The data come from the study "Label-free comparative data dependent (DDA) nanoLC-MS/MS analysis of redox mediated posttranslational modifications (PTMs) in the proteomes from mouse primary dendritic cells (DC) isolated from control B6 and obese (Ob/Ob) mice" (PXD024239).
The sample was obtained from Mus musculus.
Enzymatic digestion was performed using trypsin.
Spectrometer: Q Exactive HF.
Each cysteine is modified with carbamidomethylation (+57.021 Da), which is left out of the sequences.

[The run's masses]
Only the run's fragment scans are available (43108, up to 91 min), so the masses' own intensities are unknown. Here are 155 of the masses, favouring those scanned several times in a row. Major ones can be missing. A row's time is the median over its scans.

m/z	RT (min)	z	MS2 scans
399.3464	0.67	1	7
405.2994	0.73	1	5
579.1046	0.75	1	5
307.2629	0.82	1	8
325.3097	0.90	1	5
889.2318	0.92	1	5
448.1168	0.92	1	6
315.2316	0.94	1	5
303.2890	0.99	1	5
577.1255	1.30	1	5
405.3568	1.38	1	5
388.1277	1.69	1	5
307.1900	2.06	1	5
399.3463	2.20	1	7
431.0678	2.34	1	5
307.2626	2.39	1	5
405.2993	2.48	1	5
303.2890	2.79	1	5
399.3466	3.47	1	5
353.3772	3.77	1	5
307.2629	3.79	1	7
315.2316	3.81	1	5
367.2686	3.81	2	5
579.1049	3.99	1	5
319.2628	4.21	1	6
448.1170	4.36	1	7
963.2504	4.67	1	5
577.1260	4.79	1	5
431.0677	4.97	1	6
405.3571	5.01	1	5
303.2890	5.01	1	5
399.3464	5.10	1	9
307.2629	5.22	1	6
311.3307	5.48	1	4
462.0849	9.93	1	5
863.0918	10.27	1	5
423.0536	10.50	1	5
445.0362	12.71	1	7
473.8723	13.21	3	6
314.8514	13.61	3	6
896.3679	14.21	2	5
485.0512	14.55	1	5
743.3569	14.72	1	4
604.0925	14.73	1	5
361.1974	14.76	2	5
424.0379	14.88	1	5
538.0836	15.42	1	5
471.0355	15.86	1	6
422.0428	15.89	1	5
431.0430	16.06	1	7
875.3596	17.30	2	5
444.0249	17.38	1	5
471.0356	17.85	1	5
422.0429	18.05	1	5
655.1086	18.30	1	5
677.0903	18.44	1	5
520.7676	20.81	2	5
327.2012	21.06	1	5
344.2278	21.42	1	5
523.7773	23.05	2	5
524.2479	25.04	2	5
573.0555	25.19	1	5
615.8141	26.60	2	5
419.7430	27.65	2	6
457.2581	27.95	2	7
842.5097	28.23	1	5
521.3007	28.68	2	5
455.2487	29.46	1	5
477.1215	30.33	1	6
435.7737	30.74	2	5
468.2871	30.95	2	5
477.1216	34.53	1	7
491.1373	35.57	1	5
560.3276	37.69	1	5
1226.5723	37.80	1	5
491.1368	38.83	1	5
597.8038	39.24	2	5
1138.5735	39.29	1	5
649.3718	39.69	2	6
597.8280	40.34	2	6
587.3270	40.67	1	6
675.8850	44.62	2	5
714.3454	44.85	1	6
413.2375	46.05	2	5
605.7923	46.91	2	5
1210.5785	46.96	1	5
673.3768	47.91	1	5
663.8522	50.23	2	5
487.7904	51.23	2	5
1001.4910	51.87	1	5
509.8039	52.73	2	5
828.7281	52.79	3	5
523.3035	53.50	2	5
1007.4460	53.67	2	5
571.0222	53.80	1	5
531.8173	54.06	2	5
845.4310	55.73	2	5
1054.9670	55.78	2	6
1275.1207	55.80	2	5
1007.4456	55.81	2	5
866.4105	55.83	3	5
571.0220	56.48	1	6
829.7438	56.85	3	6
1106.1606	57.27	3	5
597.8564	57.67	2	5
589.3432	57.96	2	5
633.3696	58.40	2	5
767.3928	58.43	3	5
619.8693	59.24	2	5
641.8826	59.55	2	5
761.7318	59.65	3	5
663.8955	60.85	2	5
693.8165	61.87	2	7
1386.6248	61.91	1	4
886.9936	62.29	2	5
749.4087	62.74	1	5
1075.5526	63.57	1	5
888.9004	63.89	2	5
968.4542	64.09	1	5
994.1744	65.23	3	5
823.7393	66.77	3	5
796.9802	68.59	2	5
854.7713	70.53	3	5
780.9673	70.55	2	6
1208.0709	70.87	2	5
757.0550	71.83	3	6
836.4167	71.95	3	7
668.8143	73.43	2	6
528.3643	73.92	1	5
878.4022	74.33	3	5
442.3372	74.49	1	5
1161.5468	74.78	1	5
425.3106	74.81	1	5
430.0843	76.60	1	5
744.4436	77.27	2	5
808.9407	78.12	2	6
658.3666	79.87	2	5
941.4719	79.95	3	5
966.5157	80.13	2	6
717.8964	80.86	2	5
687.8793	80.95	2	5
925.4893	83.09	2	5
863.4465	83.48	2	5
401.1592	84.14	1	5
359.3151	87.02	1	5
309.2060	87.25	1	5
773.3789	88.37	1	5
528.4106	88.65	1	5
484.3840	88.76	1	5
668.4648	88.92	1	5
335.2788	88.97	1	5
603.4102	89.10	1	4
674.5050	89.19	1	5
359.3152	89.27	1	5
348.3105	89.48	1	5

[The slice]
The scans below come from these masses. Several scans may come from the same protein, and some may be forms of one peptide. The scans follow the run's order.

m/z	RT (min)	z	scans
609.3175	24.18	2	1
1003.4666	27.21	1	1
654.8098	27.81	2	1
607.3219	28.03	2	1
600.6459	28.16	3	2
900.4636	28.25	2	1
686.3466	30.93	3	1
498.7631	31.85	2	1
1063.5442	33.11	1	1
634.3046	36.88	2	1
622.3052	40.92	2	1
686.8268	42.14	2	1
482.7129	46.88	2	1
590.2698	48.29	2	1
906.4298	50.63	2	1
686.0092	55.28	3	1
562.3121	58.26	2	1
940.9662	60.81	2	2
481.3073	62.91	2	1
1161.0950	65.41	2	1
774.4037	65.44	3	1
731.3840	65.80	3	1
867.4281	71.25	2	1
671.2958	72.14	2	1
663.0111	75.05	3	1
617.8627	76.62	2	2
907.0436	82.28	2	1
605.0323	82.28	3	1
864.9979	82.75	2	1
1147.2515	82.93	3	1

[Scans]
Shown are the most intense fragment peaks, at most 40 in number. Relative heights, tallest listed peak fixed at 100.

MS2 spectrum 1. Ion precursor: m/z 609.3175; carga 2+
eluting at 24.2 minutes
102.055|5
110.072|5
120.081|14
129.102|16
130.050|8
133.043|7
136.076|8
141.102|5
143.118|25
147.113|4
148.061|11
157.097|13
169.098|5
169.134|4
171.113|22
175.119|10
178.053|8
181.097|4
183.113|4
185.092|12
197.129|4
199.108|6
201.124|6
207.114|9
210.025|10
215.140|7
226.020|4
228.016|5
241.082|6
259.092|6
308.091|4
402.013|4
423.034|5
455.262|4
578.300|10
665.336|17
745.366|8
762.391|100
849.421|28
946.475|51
Interpreted peaks:
175.119: y1
578.300: y4
665.336: y5
762.391: y6
849.421: y7
946.475: y8
171.113: b2
745.366: y6-NH3
143.118: a2
157.097: int PS-CO
181.097: int TP-H2O
183.113: int VT-H2O
185.092: int PS
199.108: int TP
201.124: int VT
120.081: F immonium
Ranked matches:
  AVTPSPSFQQR, 99%

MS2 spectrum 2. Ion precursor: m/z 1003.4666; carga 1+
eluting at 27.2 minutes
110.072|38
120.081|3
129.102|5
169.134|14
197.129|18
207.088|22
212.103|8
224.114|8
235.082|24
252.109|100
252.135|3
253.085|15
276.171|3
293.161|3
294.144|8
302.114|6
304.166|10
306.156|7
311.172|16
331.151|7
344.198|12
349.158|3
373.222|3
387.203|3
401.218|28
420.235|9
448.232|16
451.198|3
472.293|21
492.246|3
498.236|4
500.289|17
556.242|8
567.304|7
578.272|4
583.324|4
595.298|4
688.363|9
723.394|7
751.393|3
Interpreted peaks:
253.085: y2
556.242: y5
252.109: b2
349.158: b3
448.232: b4
595.298: b5
751.393: b7
492.246: y5-CH4SO
688.363: y7-CH4SO
578.272: b5-NH3
224.114: a2
420.235: a4
567.304: a5
723.394: a7
169.134: int PV-CO
197.129: int PV
212.103: int NP
304.166: int VFG
311.172: int NPV
344.198: int PVF
401.218: int PVFG
451.198: int FGVM(ox)
500.289: int PVFGV
110.072: H immonium
120.081: F immonium
Ranked matches:
  HNPVFGVM(ox)S, 99%

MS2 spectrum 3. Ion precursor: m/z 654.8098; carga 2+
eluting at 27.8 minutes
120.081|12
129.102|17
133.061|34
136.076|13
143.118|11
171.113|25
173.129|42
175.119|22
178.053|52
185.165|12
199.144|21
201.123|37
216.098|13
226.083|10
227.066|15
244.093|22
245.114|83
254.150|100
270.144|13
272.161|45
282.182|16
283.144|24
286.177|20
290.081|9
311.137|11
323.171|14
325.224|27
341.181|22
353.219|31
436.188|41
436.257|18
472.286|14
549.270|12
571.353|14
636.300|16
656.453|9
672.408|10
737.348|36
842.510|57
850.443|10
Interpreted peaks:
436.188: y3
549.270: y4
636.300: y5
737.348: y6
850.443: y7
244.093: b2
129.102: y1-H2O
226.083: b2-H2O
227.066: b2-NH3
216.098: a2
Ranked matches:
  DQNTLTSICEK, 99%

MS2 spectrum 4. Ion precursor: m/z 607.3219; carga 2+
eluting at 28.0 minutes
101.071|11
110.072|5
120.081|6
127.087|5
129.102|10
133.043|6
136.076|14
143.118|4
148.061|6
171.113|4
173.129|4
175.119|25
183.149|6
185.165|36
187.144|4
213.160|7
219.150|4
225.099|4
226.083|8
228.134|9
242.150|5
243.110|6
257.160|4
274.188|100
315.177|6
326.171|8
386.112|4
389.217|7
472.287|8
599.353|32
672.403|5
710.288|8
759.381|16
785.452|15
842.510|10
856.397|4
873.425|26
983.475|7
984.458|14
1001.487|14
Interpreted peaks:
175.119: y1
274.188: y2
389.217: y3
599.353: y5
759.381: y6
873.425: y7
1001.487: y8
213.160: b2
257.160: y2-NH3
856.397: y7-NH3
983.475: y8-H2O
984.458: y8-NH3
185.165: a2
242.150: int IQ
243.110: int QN
326.171: int PID
101.071: Q immonium
133.043: C(cam) immonium
Ranked matches:
  VIQNCPIDVR, 99%

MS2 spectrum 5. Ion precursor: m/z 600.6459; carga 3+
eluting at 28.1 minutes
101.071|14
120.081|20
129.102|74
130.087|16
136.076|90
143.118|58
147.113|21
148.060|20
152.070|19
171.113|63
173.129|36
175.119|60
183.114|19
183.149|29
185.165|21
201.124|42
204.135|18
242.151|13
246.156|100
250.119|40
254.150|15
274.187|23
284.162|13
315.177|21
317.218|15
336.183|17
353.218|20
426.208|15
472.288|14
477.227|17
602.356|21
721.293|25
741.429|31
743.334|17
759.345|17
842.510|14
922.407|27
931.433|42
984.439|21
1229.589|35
Interpreted peaks:
175.119: y1
246.156: y2
336.183: y6^2
1229.589: y12
171.113: b2
353.218: b4-H2O
143.118: a2
426.208: int DGRP
Ranked matches:
  GLVTVTPTTGSDGRPDAR, 85%

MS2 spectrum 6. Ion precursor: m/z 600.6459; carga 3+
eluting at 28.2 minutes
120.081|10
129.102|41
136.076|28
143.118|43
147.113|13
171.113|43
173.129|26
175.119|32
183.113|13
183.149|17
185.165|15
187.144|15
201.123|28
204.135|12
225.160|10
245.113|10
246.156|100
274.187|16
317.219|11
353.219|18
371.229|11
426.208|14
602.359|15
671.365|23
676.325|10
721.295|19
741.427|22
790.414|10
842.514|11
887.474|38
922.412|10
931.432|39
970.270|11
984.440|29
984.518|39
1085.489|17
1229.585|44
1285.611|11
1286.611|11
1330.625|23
Same precursor as scan 5 and at about the same time. Shared peaks include that scan's b2, y1, y2 and y12.
Interpreted peaks:
175.119: y1
246.156: y2
671.365: y6
1229.585: y12
1330.625: y13
171.113: b2
371.229: b4
353.219: b4-H2O
143.118: a2
426.208: int DGRP
Ranked matches:
  GLVTVTPTTGSDGRPDAR, 90%

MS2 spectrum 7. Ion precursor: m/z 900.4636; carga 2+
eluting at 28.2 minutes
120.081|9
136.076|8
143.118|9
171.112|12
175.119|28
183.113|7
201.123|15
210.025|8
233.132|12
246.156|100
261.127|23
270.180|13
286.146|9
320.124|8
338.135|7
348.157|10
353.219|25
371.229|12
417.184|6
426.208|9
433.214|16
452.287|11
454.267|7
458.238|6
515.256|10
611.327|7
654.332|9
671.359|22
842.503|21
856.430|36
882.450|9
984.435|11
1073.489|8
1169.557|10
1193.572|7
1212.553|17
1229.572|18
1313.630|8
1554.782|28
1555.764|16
Same neutral mass as scan 5, at another charge and at about the same time. Recurring here: scan 5's b2, y1, y2 and y12.
Interpreted peaks:
175.119: y1
246.156: y2
458.238: y4
671.359: y6
1229.572: y12
171.112: b2
270.180: b3
371.229: b4
1554.782: b16
654.332: y6-NH3
1212.553: y12-NH3
1313.630: y13-NH3
353.219: b4-H2O
452.287: b5-H2O
143.118: a2
183.113: int VT-H2O
201.123: int VT
426.208: int DGRP
Ranked matches:
  GLVTVTPTTGSDGRPDAR, 90%

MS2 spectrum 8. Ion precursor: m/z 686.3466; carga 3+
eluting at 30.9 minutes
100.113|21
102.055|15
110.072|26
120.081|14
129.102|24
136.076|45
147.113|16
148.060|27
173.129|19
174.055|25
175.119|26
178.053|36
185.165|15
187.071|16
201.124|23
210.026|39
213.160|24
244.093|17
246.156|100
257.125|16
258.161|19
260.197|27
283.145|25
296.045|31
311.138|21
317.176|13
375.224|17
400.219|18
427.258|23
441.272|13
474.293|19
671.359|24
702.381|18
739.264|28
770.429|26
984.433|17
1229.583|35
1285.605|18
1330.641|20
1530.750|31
Compared with scan 5, the neutral mass is about 257.10 Da heavier. Recurring here: scan 5's y1, y2 and y12.
Interpreted peaks:
175.119: y1
246.156: y2
671.359: y6
1229.583: y12
1330.641: y13
1530.750: y15
244.093: int GEG
102.055: E immonium
Ranked matches:
  AGEGLVTVTPTTGSDGRPDAR, 85%

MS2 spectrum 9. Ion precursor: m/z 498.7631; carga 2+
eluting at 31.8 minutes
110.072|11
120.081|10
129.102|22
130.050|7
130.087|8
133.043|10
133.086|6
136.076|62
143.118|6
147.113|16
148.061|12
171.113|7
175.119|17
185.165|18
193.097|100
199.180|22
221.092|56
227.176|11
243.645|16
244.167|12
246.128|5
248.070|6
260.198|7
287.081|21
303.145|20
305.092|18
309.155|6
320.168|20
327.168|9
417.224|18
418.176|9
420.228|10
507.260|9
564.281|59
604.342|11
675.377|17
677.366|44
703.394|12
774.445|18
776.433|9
Interpreted peaks:
147.113: y1
260.198: y2
420.228: y3
507.260: y4
564.281: y5
677.366: y6
776.433: y7
221.092: b2
129.102: y1-H2O
130.087: y1-NH3
193.097: a2
143.118: int IG-CO
171.113: int IG
248.070: int SC
287.081: int GSC-H2O
305.092: int GSC
418.176: int IGSC
133.043: C(cam) immonium
136.076: Y immonium
Ranked matches:
  GYVIGSCIK, 99%

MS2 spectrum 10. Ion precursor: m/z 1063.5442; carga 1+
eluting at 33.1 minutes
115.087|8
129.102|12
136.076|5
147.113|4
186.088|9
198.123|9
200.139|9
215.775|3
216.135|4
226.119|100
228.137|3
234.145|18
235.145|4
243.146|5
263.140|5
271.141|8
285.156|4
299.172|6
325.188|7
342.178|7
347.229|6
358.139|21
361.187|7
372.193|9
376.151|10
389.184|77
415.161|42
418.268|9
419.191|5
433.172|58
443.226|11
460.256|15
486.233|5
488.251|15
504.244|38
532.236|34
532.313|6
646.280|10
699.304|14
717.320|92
Interpreted peaks:
147.113: y1
234.145: y2
347.229: y3
418.268: y4
532.313: y5
376.151: b3
433.172: b4
532.236: b5
646.280: b6
717.320: b7
129.102: y1-H2O
216.135: y2-H2O
699.304: b7-H2O
504.244: a5
271.141: int GVN
285.156: int VNA
299.172: int NAI
342.178: int GVNA
136.076: Y immonium
Ranked matches:
  (pyro)-QYTGVNAISK, 99%

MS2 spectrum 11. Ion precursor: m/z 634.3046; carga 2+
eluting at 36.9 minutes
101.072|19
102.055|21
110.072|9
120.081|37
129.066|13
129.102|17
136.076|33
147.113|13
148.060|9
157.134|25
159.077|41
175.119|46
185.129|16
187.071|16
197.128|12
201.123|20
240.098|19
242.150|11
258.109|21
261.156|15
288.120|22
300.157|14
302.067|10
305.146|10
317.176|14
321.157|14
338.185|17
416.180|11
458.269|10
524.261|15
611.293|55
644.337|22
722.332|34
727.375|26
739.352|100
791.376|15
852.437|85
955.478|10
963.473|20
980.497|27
Interpreted peaks:
175.119: y1
338.185: y2
524.261: y3
611.293: y4
739.352: y5
852.437: y6
980.497: y7
159.077: b2
288.120: b3
416.180: b4
321.157: y2-NH3
722.332: y5-NH3
963.473: y7-NH3
187.071: int GE
240.098: int EQ-H2O
242.150: int QI
258.109: int EQ
101.072: Q immonium
102.055: E immonium
136.076: Y immonium
Ranked matches:
  TGEQIQSWYR, 99%

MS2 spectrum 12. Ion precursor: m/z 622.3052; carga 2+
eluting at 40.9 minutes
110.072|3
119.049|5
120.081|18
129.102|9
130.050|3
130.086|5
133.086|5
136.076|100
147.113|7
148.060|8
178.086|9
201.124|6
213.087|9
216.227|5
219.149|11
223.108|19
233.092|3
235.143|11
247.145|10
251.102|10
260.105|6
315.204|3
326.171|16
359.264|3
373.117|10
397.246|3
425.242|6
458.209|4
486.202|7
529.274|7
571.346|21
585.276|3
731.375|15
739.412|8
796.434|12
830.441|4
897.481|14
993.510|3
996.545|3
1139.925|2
Interpreted peaks:
147.113: y1
359.264: y3
571.346: y5
731.375: y6
830.441: y7
993.510: y8
251.102: b2
129.102: y1-H2O
130.086: y1-NH3
233.092: b2-H2O
223.108: a2
213.087: int PD
260.105: int VC
326.171: int PDL
373.117: int CPD
425.242: int PDLV
486.202: int CPDL
136.076: Y immonium
Ranked matches:
  YSYVCPDLVK, 99%

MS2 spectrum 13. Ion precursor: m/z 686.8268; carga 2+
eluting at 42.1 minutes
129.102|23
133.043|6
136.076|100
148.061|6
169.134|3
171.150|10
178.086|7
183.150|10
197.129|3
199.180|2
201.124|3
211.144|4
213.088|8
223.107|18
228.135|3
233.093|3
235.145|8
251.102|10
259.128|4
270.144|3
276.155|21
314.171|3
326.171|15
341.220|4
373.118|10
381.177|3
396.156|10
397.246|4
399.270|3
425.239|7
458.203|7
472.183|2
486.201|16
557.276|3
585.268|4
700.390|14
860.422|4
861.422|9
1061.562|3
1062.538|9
Compared with scan 12, the neutral mass is about 129.04 Da heavier. Shared peaks include that scan's b2. Shifted by that mass: scan 12's y1 to 276.155 (y2 here), y5 to 700.390 (y6 here), y6 to 860.422 (y7 here).
Interpreted peaks:
148.061: y1
276.155: y2
700.390: y6
860.422: y7
251.102: b2
259.128: y2-NH3
233.093: b2-H2O
396.156: b3-H2O
223.107: a2
213.088: int PD
326.171: int PDL
373.118: int CPD
425.239: int PDLV
486.201: int CPDL
133.043: C(cam) immonium
136.076: Y immonium
Ranked matches:
  YSYVCPDLVKE, 99%

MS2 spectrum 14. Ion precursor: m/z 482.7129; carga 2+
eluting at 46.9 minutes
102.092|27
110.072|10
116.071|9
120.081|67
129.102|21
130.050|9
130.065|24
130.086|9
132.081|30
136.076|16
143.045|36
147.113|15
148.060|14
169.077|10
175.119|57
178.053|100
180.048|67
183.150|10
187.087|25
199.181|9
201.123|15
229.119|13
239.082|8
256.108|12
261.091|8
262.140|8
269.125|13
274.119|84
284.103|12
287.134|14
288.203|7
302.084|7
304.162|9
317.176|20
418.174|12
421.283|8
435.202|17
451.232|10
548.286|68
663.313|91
Interpreted peaks:
175.119: y1
304.162: y2
435.202: y3
548.286: y4
663.313: y5
287.134: y2-NH3
418.174: y3-NH3
284.103: b2-H2O
274.119: a2
Ranked matches:
  DWDLMER, 99%

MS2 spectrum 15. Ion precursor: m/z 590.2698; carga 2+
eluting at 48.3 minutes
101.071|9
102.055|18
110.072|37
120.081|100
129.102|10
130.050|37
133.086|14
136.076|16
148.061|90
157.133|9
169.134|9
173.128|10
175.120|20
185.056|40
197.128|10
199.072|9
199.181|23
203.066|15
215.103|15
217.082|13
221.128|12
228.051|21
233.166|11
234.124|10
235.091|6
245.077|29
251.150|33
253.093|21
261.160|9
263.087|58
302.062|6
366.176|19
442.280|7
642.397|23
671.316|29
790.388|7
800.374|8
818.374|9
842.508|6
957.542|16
Interpreted peaks:
148.061: y1
263.087: y2
251.150: b2
366.176: b3
671.316: b6
818.374: b7
130.050: y1-H2O
245.077: y2-H2O
800.374: b7-H2O
790.388: a7
199.072: int DT-H2O
215.103: int VD
217.082: int DT
253.093: int HD
102.055: E immonium
110.072: H immonium
120.081: F immonium
Ranked matches:
  LHDTFGFVDE, 99%

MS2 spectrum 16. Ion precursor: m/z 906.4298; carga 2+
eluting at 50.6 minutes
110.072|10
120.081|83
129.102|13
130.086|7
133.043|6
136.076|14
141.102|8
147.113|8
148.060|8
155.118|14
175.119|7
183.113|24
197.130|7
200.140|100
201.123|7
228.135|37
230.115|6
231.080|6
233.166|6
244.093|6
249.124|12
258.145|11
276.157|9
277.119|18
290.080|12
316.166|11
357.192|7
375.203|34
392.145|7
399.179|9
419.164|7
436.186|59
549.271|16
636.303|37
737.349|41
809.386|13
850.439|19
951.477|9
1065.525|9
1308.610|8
Relative to scan 3, this peptide measures about 503.24 Da heavier. Shared peaks include that scan's y3, y4, y5, y6 and y7.
Interpreted peaks:
147.113: y1
276.157: y2
436.186: y3
549.271: y4
636.303: y5
737.349: y6
850.439: y7
951.477: y8
1065.525: y9
1308.610: y11
228.135: b2
375.203: b3
129.102: y1-H2O
130.086: y1-NH3
258.145: y2-H2O
419.164: y3-NH3
357.192: b3-H2O
200.140: a2
183.113: int SI-H2O
201.123: int SI
244.093: int DQ
249.124: int FE-CO
277.119: int FE
290.080: int CE
392.145: int FED
120.081: F immonium
133.043: C(cam) immonium
Ranked matches:
  NLFEDQNTLTSICEK, 99%

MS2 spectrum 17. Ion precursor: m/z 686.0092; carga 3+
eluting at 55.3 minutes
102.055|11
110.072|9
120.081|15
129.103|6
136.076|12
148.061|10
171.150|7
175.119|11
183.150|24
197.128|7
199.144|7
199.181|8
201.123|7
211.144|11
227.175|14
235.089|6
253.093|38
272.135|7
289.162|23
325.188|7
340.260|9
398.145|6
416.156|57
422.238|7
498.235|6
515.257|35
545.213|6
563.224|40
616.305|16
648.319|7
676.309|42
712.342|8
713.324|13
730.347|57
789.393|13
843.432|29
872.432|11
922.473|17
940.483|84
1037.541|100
Interpreted peaks:
175.119: y1
289.162: y2
515.257: y4
616.305: y5
730.347: y6
843.432: y7
940.483: y8
1037.541: y9
253.093: b2
416.156: b3
563.224: b4
676.309: b5
789.393: b6
272.135: y2-NH3
498.235: y4-NH3
712.342: y6-H2O
713.324: y6-NH3
922.473: y8-H2O
398.145: b3-H2O
545.213: b4-H2O
872.432: b7-H2O
648.319: a5
183.150: int PL-CO
199.181: int LL-CO
211.144: int PL
227.175: int LL
325.188: int PLN
422.238: int PPLN
102.055: E immonium
110.072: H immonium
120.081: F immonium
136.076: Y immonium
Ranked matches:
  DHYFLLTEPPLNTPENR, 99%

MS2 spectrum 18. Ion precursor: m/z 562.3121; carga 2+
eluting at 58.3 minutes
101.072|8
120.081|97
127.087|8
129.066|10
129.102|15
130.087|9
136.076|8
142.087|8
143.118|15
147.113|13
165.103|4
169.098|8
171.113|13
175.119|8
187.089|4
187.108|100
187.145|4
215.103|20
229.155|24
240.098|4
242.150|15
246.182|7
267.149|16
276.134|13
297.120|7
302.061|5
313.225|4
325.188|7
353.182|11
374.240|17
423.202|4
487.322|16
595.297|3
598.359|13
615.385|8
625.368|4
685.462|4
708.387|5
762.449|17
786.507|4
Interpreted peaks:
147.113: y1
246.182: y2
374.240: y4
487.322: y5
615.385: y6
762.449: y7
215.103: b2
129.102: y1-H2O
130.087: y1-NH3
229.155: y2-NH3
598.359: y6-NH3
187.108: a2
129.066: int GA
143.118: int LG-CO
171.113: int LG
242.150: int QL
276.134: int FQ
423.202: int FFQ
101.072: Q immonium
120.081: F immonium
Ranked matches:
  DVFFQLGAVK, 99%

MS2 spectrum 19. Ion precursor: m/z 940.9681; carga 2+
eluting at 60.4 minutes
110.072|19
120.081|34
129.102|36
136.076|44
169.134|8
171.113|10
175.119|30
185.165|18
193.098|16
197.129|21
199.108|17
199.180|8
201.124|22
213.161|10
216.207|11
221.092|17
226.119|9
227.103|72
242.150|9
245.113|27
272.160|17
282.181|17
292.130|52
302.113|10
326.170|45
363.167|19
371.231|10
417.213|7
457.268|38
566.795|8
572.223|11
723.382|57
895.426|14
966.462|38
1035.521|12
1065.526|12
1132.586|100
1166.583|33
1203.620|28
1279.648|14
Interpreted peaks:
175.119: y1
1035.521: y8
1132.586: y9
566.795: y9^2
1203.620: y10
221.092: b2
292.130: b3
363.167: b4
193.098: a2
242.150: int AAV
272.160: int AVT
120.081: F immonium
136.076: Y immonium
Ranked matches:
  GYAAVTDAPPECFLTLR, 85%

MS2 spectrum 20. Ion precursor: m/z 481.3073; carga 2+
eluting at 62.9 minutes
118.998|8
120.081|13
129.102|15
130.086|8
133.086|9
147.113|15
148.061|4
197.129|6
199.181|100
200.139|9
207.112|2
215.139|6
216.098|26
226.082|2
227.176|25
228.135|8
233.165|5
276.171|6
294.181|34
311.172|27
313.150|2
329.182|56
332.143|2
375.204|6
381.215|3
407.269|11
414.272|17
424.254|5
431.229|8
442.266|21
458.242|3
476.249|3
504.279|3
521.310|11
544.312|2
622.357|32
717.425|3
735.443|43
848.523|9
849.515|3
Interpreted peaks:
147.113: y1
294.181: y2
407.269: y3
521.310: y4
622.357: y5
735.443: y6
848.523: y7
227.176: b2
129.102: y1-H2O
130.086: y1-NH3
276.171: y2-H2O
504.279: y4-NH3
717.425: y6-H2O
199.181: a2
197.129: int LT-H2O
200.139: int NL-CO
215.139: int LT
216.098: int TN
228.135: int NL
311.172: int LTN-H2O
329.182: int LTN
375.204: int NLF
442.266: int LLTN
476.249: int TNLF
120.081: F immonium
Ranked matches:
  ILLTNLFK, 99%

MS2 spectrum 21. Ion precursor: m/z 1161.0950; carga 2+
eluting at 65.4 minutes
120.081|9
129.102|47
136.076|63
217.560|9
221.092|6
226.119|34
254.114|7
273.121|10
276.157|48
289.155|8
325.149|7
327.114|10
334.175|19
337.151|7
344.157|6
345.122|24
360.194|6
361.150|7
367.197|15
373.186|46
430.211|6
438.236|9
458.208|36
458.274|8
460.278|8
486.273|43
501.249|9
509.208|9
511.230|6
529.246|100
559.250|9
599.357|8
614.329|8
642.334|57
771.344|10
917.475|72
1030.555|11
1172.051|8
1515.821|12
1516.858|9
Interpreted peaks:
276.157: y2
460.278: y4
917.475: y8
1030.555: y9
1515.821: y13
334.175: b3
559.250: b6-NH3
273.121: int GNT
327.114: int PSC-H2O
344.157: int AGNT
345.122: int PSC
373.186: int PQF
458.208: int IPSC
486.273: int PQFI
529.246: int PSCIA
599.357: int PQFII
120.081: F immonium
136.076: Y immonium
Ranked matches:
  LGYAGNTEPQFIIPSCIAIKE, 90%

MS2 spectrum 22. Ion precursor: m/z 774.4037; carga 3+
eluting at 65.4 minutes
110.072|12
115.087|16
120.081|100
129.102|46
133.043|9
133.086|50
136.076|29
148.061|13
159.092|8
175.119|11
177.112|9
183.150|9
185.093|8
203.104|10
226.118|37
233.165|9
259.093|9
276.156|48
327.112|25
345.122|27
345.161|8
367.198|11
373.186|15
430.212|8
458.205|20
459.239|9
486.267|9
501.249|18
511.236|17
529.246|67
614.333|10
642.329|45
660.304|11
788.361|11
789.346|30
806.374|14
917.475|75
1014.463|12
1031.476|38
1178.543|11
Interpreted peaks:
148.061: y1
276.156: y2
367.198: y6^2
917.475: y8
459.239: y8^2
806.374: b8
1031.476: b10
1178.543: b11
660.304: b7-NH3
788.361: b8-H2O
789.346: b8-NH3
1014.463: b10-NH3
185.093: int PS
226.118: int PQ
327.112: int PSC-H2O
345.122: int PSC
345.161: int CIA
373.186: int PQF
458.205: int IPSC
486.267: int PQFI
529.246: int PSCIA
642.329: int PSCIAI
120.081: F immonium
133.043: C(cam) immonium
136.076: Y immonium
Ranked matches:
  LGYAGNTEPQFIIPSCIAIKE, 75%

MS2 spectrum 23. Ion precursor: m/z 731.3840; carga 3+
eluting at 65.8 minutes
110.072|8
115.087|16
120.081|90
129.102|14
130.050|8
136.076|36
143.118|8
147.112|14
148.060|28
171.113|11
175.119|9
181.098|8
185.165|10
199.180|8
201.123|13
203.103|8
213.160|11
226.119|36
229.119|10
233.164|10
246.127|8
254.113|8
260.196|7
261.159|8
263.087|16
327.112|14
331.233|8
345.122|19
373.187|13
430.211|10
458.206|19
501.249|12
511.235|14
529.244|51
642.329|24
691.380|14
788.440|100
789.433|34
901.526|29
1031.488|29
Against scan 21, this peptide measures about 129.05 Da lighter. Moved by the same mass: that scan's y2 to 147.112 (y1 here), y4 to 331.233 (y3 here), y8 to 788.440 (y7 here), y9 to 901.526 (y8 here).
Interpreted peaks:
147.112: y1
260.196: y2
331.233: y3
691.380: y6
788.440: y7
901.526: y8
171.113: b2
1031.488: b10
129.102: y1-H2O
143.118: a2
226.119: int PQ
233.164: int FI-CO
261.159: int FI
327.112: int PSC-H2O
345.122: int PSC
373.187: int PQF
458.206: int IPSC
529.244: int PSCIA
642.329: int PSCIAI
120.081: F immonium
136.076: Y immonium
Ranked matches:
  LGYAGNTEPQFIIPSCIAIK, 90%

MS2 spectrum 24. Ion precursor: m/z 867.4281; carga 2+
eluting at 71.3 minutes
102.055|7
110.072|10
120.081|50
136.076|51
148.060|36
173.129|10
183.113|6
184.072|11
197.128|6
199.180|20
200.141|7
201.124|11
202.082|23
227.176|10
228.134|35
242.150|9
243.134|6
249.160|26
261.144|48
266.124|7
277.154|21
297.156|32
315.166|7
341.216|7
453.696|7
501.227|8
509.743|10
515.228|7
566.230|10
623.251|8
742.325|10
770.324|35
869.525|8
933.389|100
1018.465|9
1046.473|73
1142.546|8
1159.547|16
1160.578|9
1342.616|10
Interpreted peaks:
148.060: y1
261.144: y2
566.230: b5
623.251: b6
770.324: b7
933.389: b8
1046.473: b9
1159.547: b10
243.134: y2-H2O
515.228: b9-NH3^2
1142.546: b10-NH3
1342.616: b12-H2O
742.325: a7
173.129: int SI-CO
183.113: int SI-H2O
184.072: int NS-H2O
199.180: int LL-CO
200.141: int LN-CO
201.124: int SI
202.082: int NS
227.176: int LL
228.134: int LN
249.160: int YL-CO
266.124: int HQ
277.154: int YL
297.156: int LNS-H2O
315.166: int LNS
341.216: int LLN
102.055: E immonium
110.072: H immonium
120.081: F immonium
136.076: Y immonium
Ranked matches:
  ANDHQGFYLLNSIIE, 99%

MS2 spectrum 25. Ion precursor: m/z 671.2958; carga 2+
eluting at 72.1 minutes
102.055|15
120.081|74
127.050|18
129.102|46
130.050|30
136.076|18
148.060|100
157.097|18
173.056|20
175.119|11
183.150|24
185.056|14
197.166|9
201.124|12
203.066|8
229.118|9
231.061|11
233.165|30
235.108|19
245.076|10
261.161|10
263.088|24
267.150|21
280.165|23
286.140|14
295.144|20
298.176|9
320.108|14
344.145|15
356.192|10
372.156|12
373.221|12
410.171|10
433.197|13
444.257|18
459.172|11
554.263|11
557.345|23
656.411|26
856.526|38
Interpreted peaks:
148.060: y1
263.088: y2
320.108: y3
433.197: y4
157.097: b2
130.050: y1-H2O
245.076: y2-H2O
129.102: a2
286.140: int IGD
344.145: int DDL
410.171: int DFF
459.172: int DDLD
102.055: E immonium
120.081: F immonium
Ranked matches:
  GVDDLDFFIGDE, 85%

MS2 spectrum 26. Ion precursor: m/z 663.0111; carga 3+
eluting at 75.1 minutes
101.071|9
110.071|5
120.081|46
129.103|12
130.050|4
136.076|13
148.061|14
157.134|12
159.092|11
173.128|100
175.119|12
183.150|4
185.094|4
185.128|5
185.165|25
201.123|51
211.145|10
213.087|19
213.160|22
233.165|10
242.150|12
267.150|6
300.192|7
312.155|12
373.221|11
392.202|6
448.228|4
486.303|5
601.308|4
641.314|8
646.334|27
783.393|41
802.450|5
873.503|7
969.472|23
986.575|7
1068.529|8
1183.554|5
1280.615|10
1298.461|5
Interpreted peaks:
175.119: y1
373.221: y3
486.303: y4
646.334: y5
783.393: y6
392.202: y6^2
969.472: y7
1280.615: y10
201.123: b2
300.192: b3
173.128: a2
183.150: int LP-CO
185.094: int PD-CO
185.165: int VL-CO
211.145: int LP
213.087: int PD
213.160: int VL
312.155: int PDV
110.071: H immonium
120.081: F immonium
159.092: W immonium
Ranked matches:
  TVVLFFPDVWHCLPTR, 99%

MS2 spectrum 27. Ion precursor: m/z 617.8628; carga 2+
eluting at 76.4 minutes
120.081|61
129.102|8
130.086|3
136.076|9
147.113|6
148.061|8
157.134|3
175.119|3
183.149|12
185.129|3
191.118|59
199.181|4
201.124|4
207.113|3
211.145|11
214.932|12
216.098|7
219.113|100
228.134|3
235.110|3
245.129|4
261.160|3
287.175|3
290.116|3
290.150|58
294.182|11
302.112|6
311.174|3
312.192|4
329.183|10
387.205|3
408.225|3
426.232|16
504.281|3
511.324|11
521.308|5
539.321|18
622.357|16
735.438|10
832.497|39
Interpreted peaks:
147.113: y1
294.182: y2
521.308: y4
622.357: y5
735.438: y6
832.497: y7
219.113: b2
290.150: b3
129.102: y1-H2O
130.086: y1-NH3
504.281: y4-NH3
191.118: a2
157.134: int AL-CO
183.149: int LP-CO
185.129: int AL
211.145: int LP
216.098: int TN
228.134: int NL
261.160: int LF
311.174: int LTN-H2O
312.192: int PLT
329.183: int LTN
539.321: int PLTNL
120.081: F immonium
Ranked matches:
  AFALPLTNLFK, 99%

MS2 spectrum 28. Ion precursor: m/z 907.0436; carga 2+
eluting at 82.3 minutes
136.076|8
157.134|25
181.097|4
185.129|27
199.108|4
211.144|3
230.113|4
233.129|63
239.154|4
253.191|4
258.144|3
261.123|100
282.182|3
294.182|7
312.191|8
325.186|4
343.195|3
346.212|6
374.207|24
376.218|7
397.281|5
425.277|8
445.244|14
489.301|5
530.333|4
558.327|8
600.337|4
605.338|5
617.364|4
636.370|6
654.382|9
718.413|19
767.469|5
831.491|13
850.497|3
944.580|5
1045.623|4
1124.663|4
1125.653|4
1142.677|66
Interpreted peaks:
376.218: y3
489.301: y4
617.364: y5
718.413: y6
831.491: y7
944.580: y8
1045.623: y9
1142.677: y10
185.129: b2
558.327: b5
258.144: y2-NH3
600.337: y5-NH3
1124.663: y10-H2O
1125.653: y10-NH3
157.134: a2
530.333: a5
181.097: int PT-H2O
199.108: int PT
211.144: int IP
230.113: int TQ
233.129: int PY-CO
261.123: int PY
294.182: int IPT-H2O
312.191: int IPT
325.186: int ITQ-H2O
343.195: int ITQ
374.207: int IPY
425.277: int IPTL
654.382: int PTLITQ
136.076: Y immonium
Ranked matches:
  AIIPYIPTLITQLTQK, 99%

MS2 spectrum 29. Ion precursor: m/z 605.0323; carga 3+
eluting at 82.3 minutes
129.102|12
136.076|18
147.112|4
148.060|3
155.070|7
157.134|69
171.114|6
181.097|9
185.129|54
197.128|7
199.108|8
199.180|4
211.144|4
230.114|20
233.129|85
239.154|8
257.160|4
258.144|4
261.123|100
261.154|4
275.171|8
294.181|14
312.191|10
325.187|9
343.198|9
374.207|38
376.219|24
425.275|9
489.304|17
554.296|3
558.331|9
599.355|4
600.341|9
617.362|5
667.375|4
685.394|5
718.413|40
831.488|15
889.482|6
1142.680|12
Same neutral mass as scan 28, at another charge and at about the same time. Shared peaks include scan 28's b2, b5, y3, y4, y5, y6, y7 and y10.
Interpreted peaks:
147.112: y1
275.171: y2
376.219: y3
489.304: y4
617.362: y5
718.413: y6
831.488: y7
1142.680: y10
185.129: b2
558.331: b5
129.102: y1-H2O
257.160: y2-H2O
258.144: y2-NH3
600.341: y5-NH3
157.134: a2
599.355: p-NH3^3
171.114: int PT-CO
181.097: int PT-H2O
199.108: int PT
211.144: int IP
230.114: int TQ
233.129: int PY-CO
261.123: int PY
294.181: int IPT-H2O
312.191: int IPT
325.187: int ITQ-H2O
343.198: int ITQ
374.207: int IPY
425.275: int IPTL
685.394: int PYIPTL
136.076: Y immonium
Ranked matches:
  AIIPYIPTLITQLTQK, 99%

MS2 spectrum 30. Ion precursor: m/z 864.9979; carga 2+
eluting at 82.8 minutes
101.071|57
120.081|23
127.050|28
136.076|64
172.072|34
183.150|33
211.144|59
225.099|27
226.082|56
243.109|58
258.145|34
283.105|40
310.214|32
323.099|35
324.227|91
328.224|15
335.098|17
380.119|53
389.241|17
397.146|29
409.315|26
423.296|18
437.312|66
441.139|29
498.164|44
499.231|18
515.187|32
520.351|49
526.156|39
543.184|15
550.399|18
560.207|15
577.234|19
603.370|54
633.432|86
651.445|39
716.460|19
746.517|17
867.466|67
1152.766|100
Interpreted peaks:
389.241: y3
603.370: y5
716.460: y6
1152.766: y10
172.072: b2
577.234: b5
258.145: y2-H2O
283.105: b3-NH3
397.146: b4-NH3
560.207: b5-NH3
310.214: int LLT-H2O
324.227: int PLL
328.224: int LLT
437.312: int PLLL
550.399: int PLLLL
651.445: int PLLLLT
101.071: Q immonium
136.076: Y immonium
Ranked matches:
  GNQNYPLLLLTLLEK, 90%

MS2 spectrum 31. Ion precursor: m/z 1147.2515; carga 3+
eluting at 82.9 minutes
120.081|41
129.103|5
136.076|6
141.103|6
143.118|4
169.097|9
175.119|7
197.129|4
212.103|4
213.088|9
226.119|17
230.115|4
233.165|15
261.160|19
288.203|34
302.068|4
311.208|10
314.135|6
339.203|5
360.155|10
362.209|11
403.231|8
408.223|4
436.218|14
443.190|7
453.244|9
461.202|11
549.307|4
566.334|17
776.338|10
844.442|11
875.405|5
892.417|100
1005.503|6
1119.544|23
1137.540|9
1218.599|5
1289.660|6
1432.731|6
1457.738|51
Interpreted peaks:
175.119: y1
288.203: y2
403.231: y3
892.417: y7
1005.503: y8
1119.544: y9
1289.660: y11
1457.738: y13
261.160: b2
362.209: b3
1137.540: b10
1218.599: b11-H2O
1432.731: b13-H2O
233.165: a2
141.103: int PA-CO
169.097: int PA
212.103: int PN
213.088: int PD
226.119: int PAG
314.135: int TPD
339.203: int GIPA
360.155: int PDF
453.244: int PAGIN
461.202: int TPDF
566.334: int PAGINI
120.081: F immonium
136.076: Y immonium
Ranked matches:
  FLTPDFTSLDVLTFAGSGIPAGINIPNYDDLR, 90%

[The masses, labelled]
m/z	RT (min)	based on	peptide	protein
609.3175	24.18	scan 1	AVTPSPSFQQR	Appl1
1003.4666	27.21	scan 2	HNPVFGVM(ox)S	Actr3 (or a close relative)
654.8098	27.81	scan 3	DQNTLTSICEK	Cse1l
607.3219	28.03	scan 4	VIQNCPIDVR	Actr3
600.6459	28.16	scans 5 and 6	GLVTVTPTTGSDGRPDAR	Dpp3
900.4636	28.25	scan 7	GLVTVTPTTGSDGRPDAR	Dpp3
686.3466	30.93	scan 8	AGEGLVTVTPTTGSDGRPDAR	Dpp3
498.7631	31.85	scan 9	GYVIGSCIK	Actr3 (or a close relative)
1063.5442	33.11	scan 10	(pyro)-QYTGVNAISK	Actr3
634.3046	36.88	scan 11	TGEQIQSWYR	Dpp3
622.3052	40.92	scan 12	YSYVCPDLVK	Actr3
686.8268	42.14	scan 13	YSYVCPDLVKE	Actr3
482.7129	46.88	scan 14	DWDLMER	Actr3 (or a close relative)
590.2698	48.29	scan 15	LHDTFGFVDE	Ccar1
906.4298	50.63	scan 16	NLFEDQNTLTSICEK	Cse1l
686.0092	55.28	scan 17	DHYFLLTEPPLNTPENR	Actr3
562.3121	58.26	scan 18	DVFFQLGAVK	Ccar1
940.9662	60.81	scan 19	GYAAVTDAPPECFLTLR	Dpp3
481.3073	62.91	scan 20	ILLTNLFK	Cse1l
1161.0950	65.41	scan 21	LGYAGNTEPQFIIPSCIAIKE	Actr3
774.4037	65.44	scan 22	LGYAGNTEPQFIIPSCIAIKE (uncertain)	Actr3, if the peptide is right
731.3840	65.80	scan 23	LGYAGNTEPQFIIPSCIAIK	Actr3
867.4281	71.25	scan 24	ANDHQGFYLLNSIIE	Cse1l
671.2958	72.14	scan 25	GVDDLDFFIGDE	Actr3 (or a close relative)
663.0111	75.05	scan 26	TVVLFFPDVWHCLPTR	Ccar1
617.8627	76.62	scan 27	AFALPLTNLFK	Cse1l
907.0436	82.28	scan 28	AIIPYIPTLITQLTQK	Cse1l
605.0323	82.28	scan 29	AIIPYIPTLITQLTQK	Cse1l
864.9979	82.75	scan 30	GNQNYPLLLLTLLEK	Cse1l
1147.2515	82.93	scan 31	FLTPDFTSLDVLTFAGSGIPAGINIPNYDDLR	Dpp3

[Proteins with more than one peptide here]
- Scans 2, 4, 9, 10, 12, 13, 14, 17, 21, 23 and 25: 11 peptides of Actin-related protein 3 (Actr3, Q99JY9). These scans cover residues 19-39, 54-65, 85-91, 107-123, 183-191, 231-241, 255-264, 303-312 and 410-418 of its 418 residues. 4 of the peptides could also come from a close relative. Scan 22 may belong here too.
- Scans 3, 16, 20, 24, 27, 28, 29 and 30: 7 peptides of Exportin-2 (Cse1l, Q9ERK4). These scans cover residues 38-52, 179-189, 332-346, 552-559, 586-601 and 742-756 of its 971 residues.
- Scans 5, 6, 7, 8, 11, 19 and 31: 5 peptides of Dipeptidyl peptidase 3 (Dpp3, Q99KK7). These scans cover residues 368-399, 481-490, 582-602 and 643-659 of its 738 residues.
- Scans 15, 18 and 26: 3 peptides of Cell division cycle and apoptosis regulator protein 1 (Ccar1, Q8CH18). These scans cover residues 154-173 and 565-580 of its 1146 residues.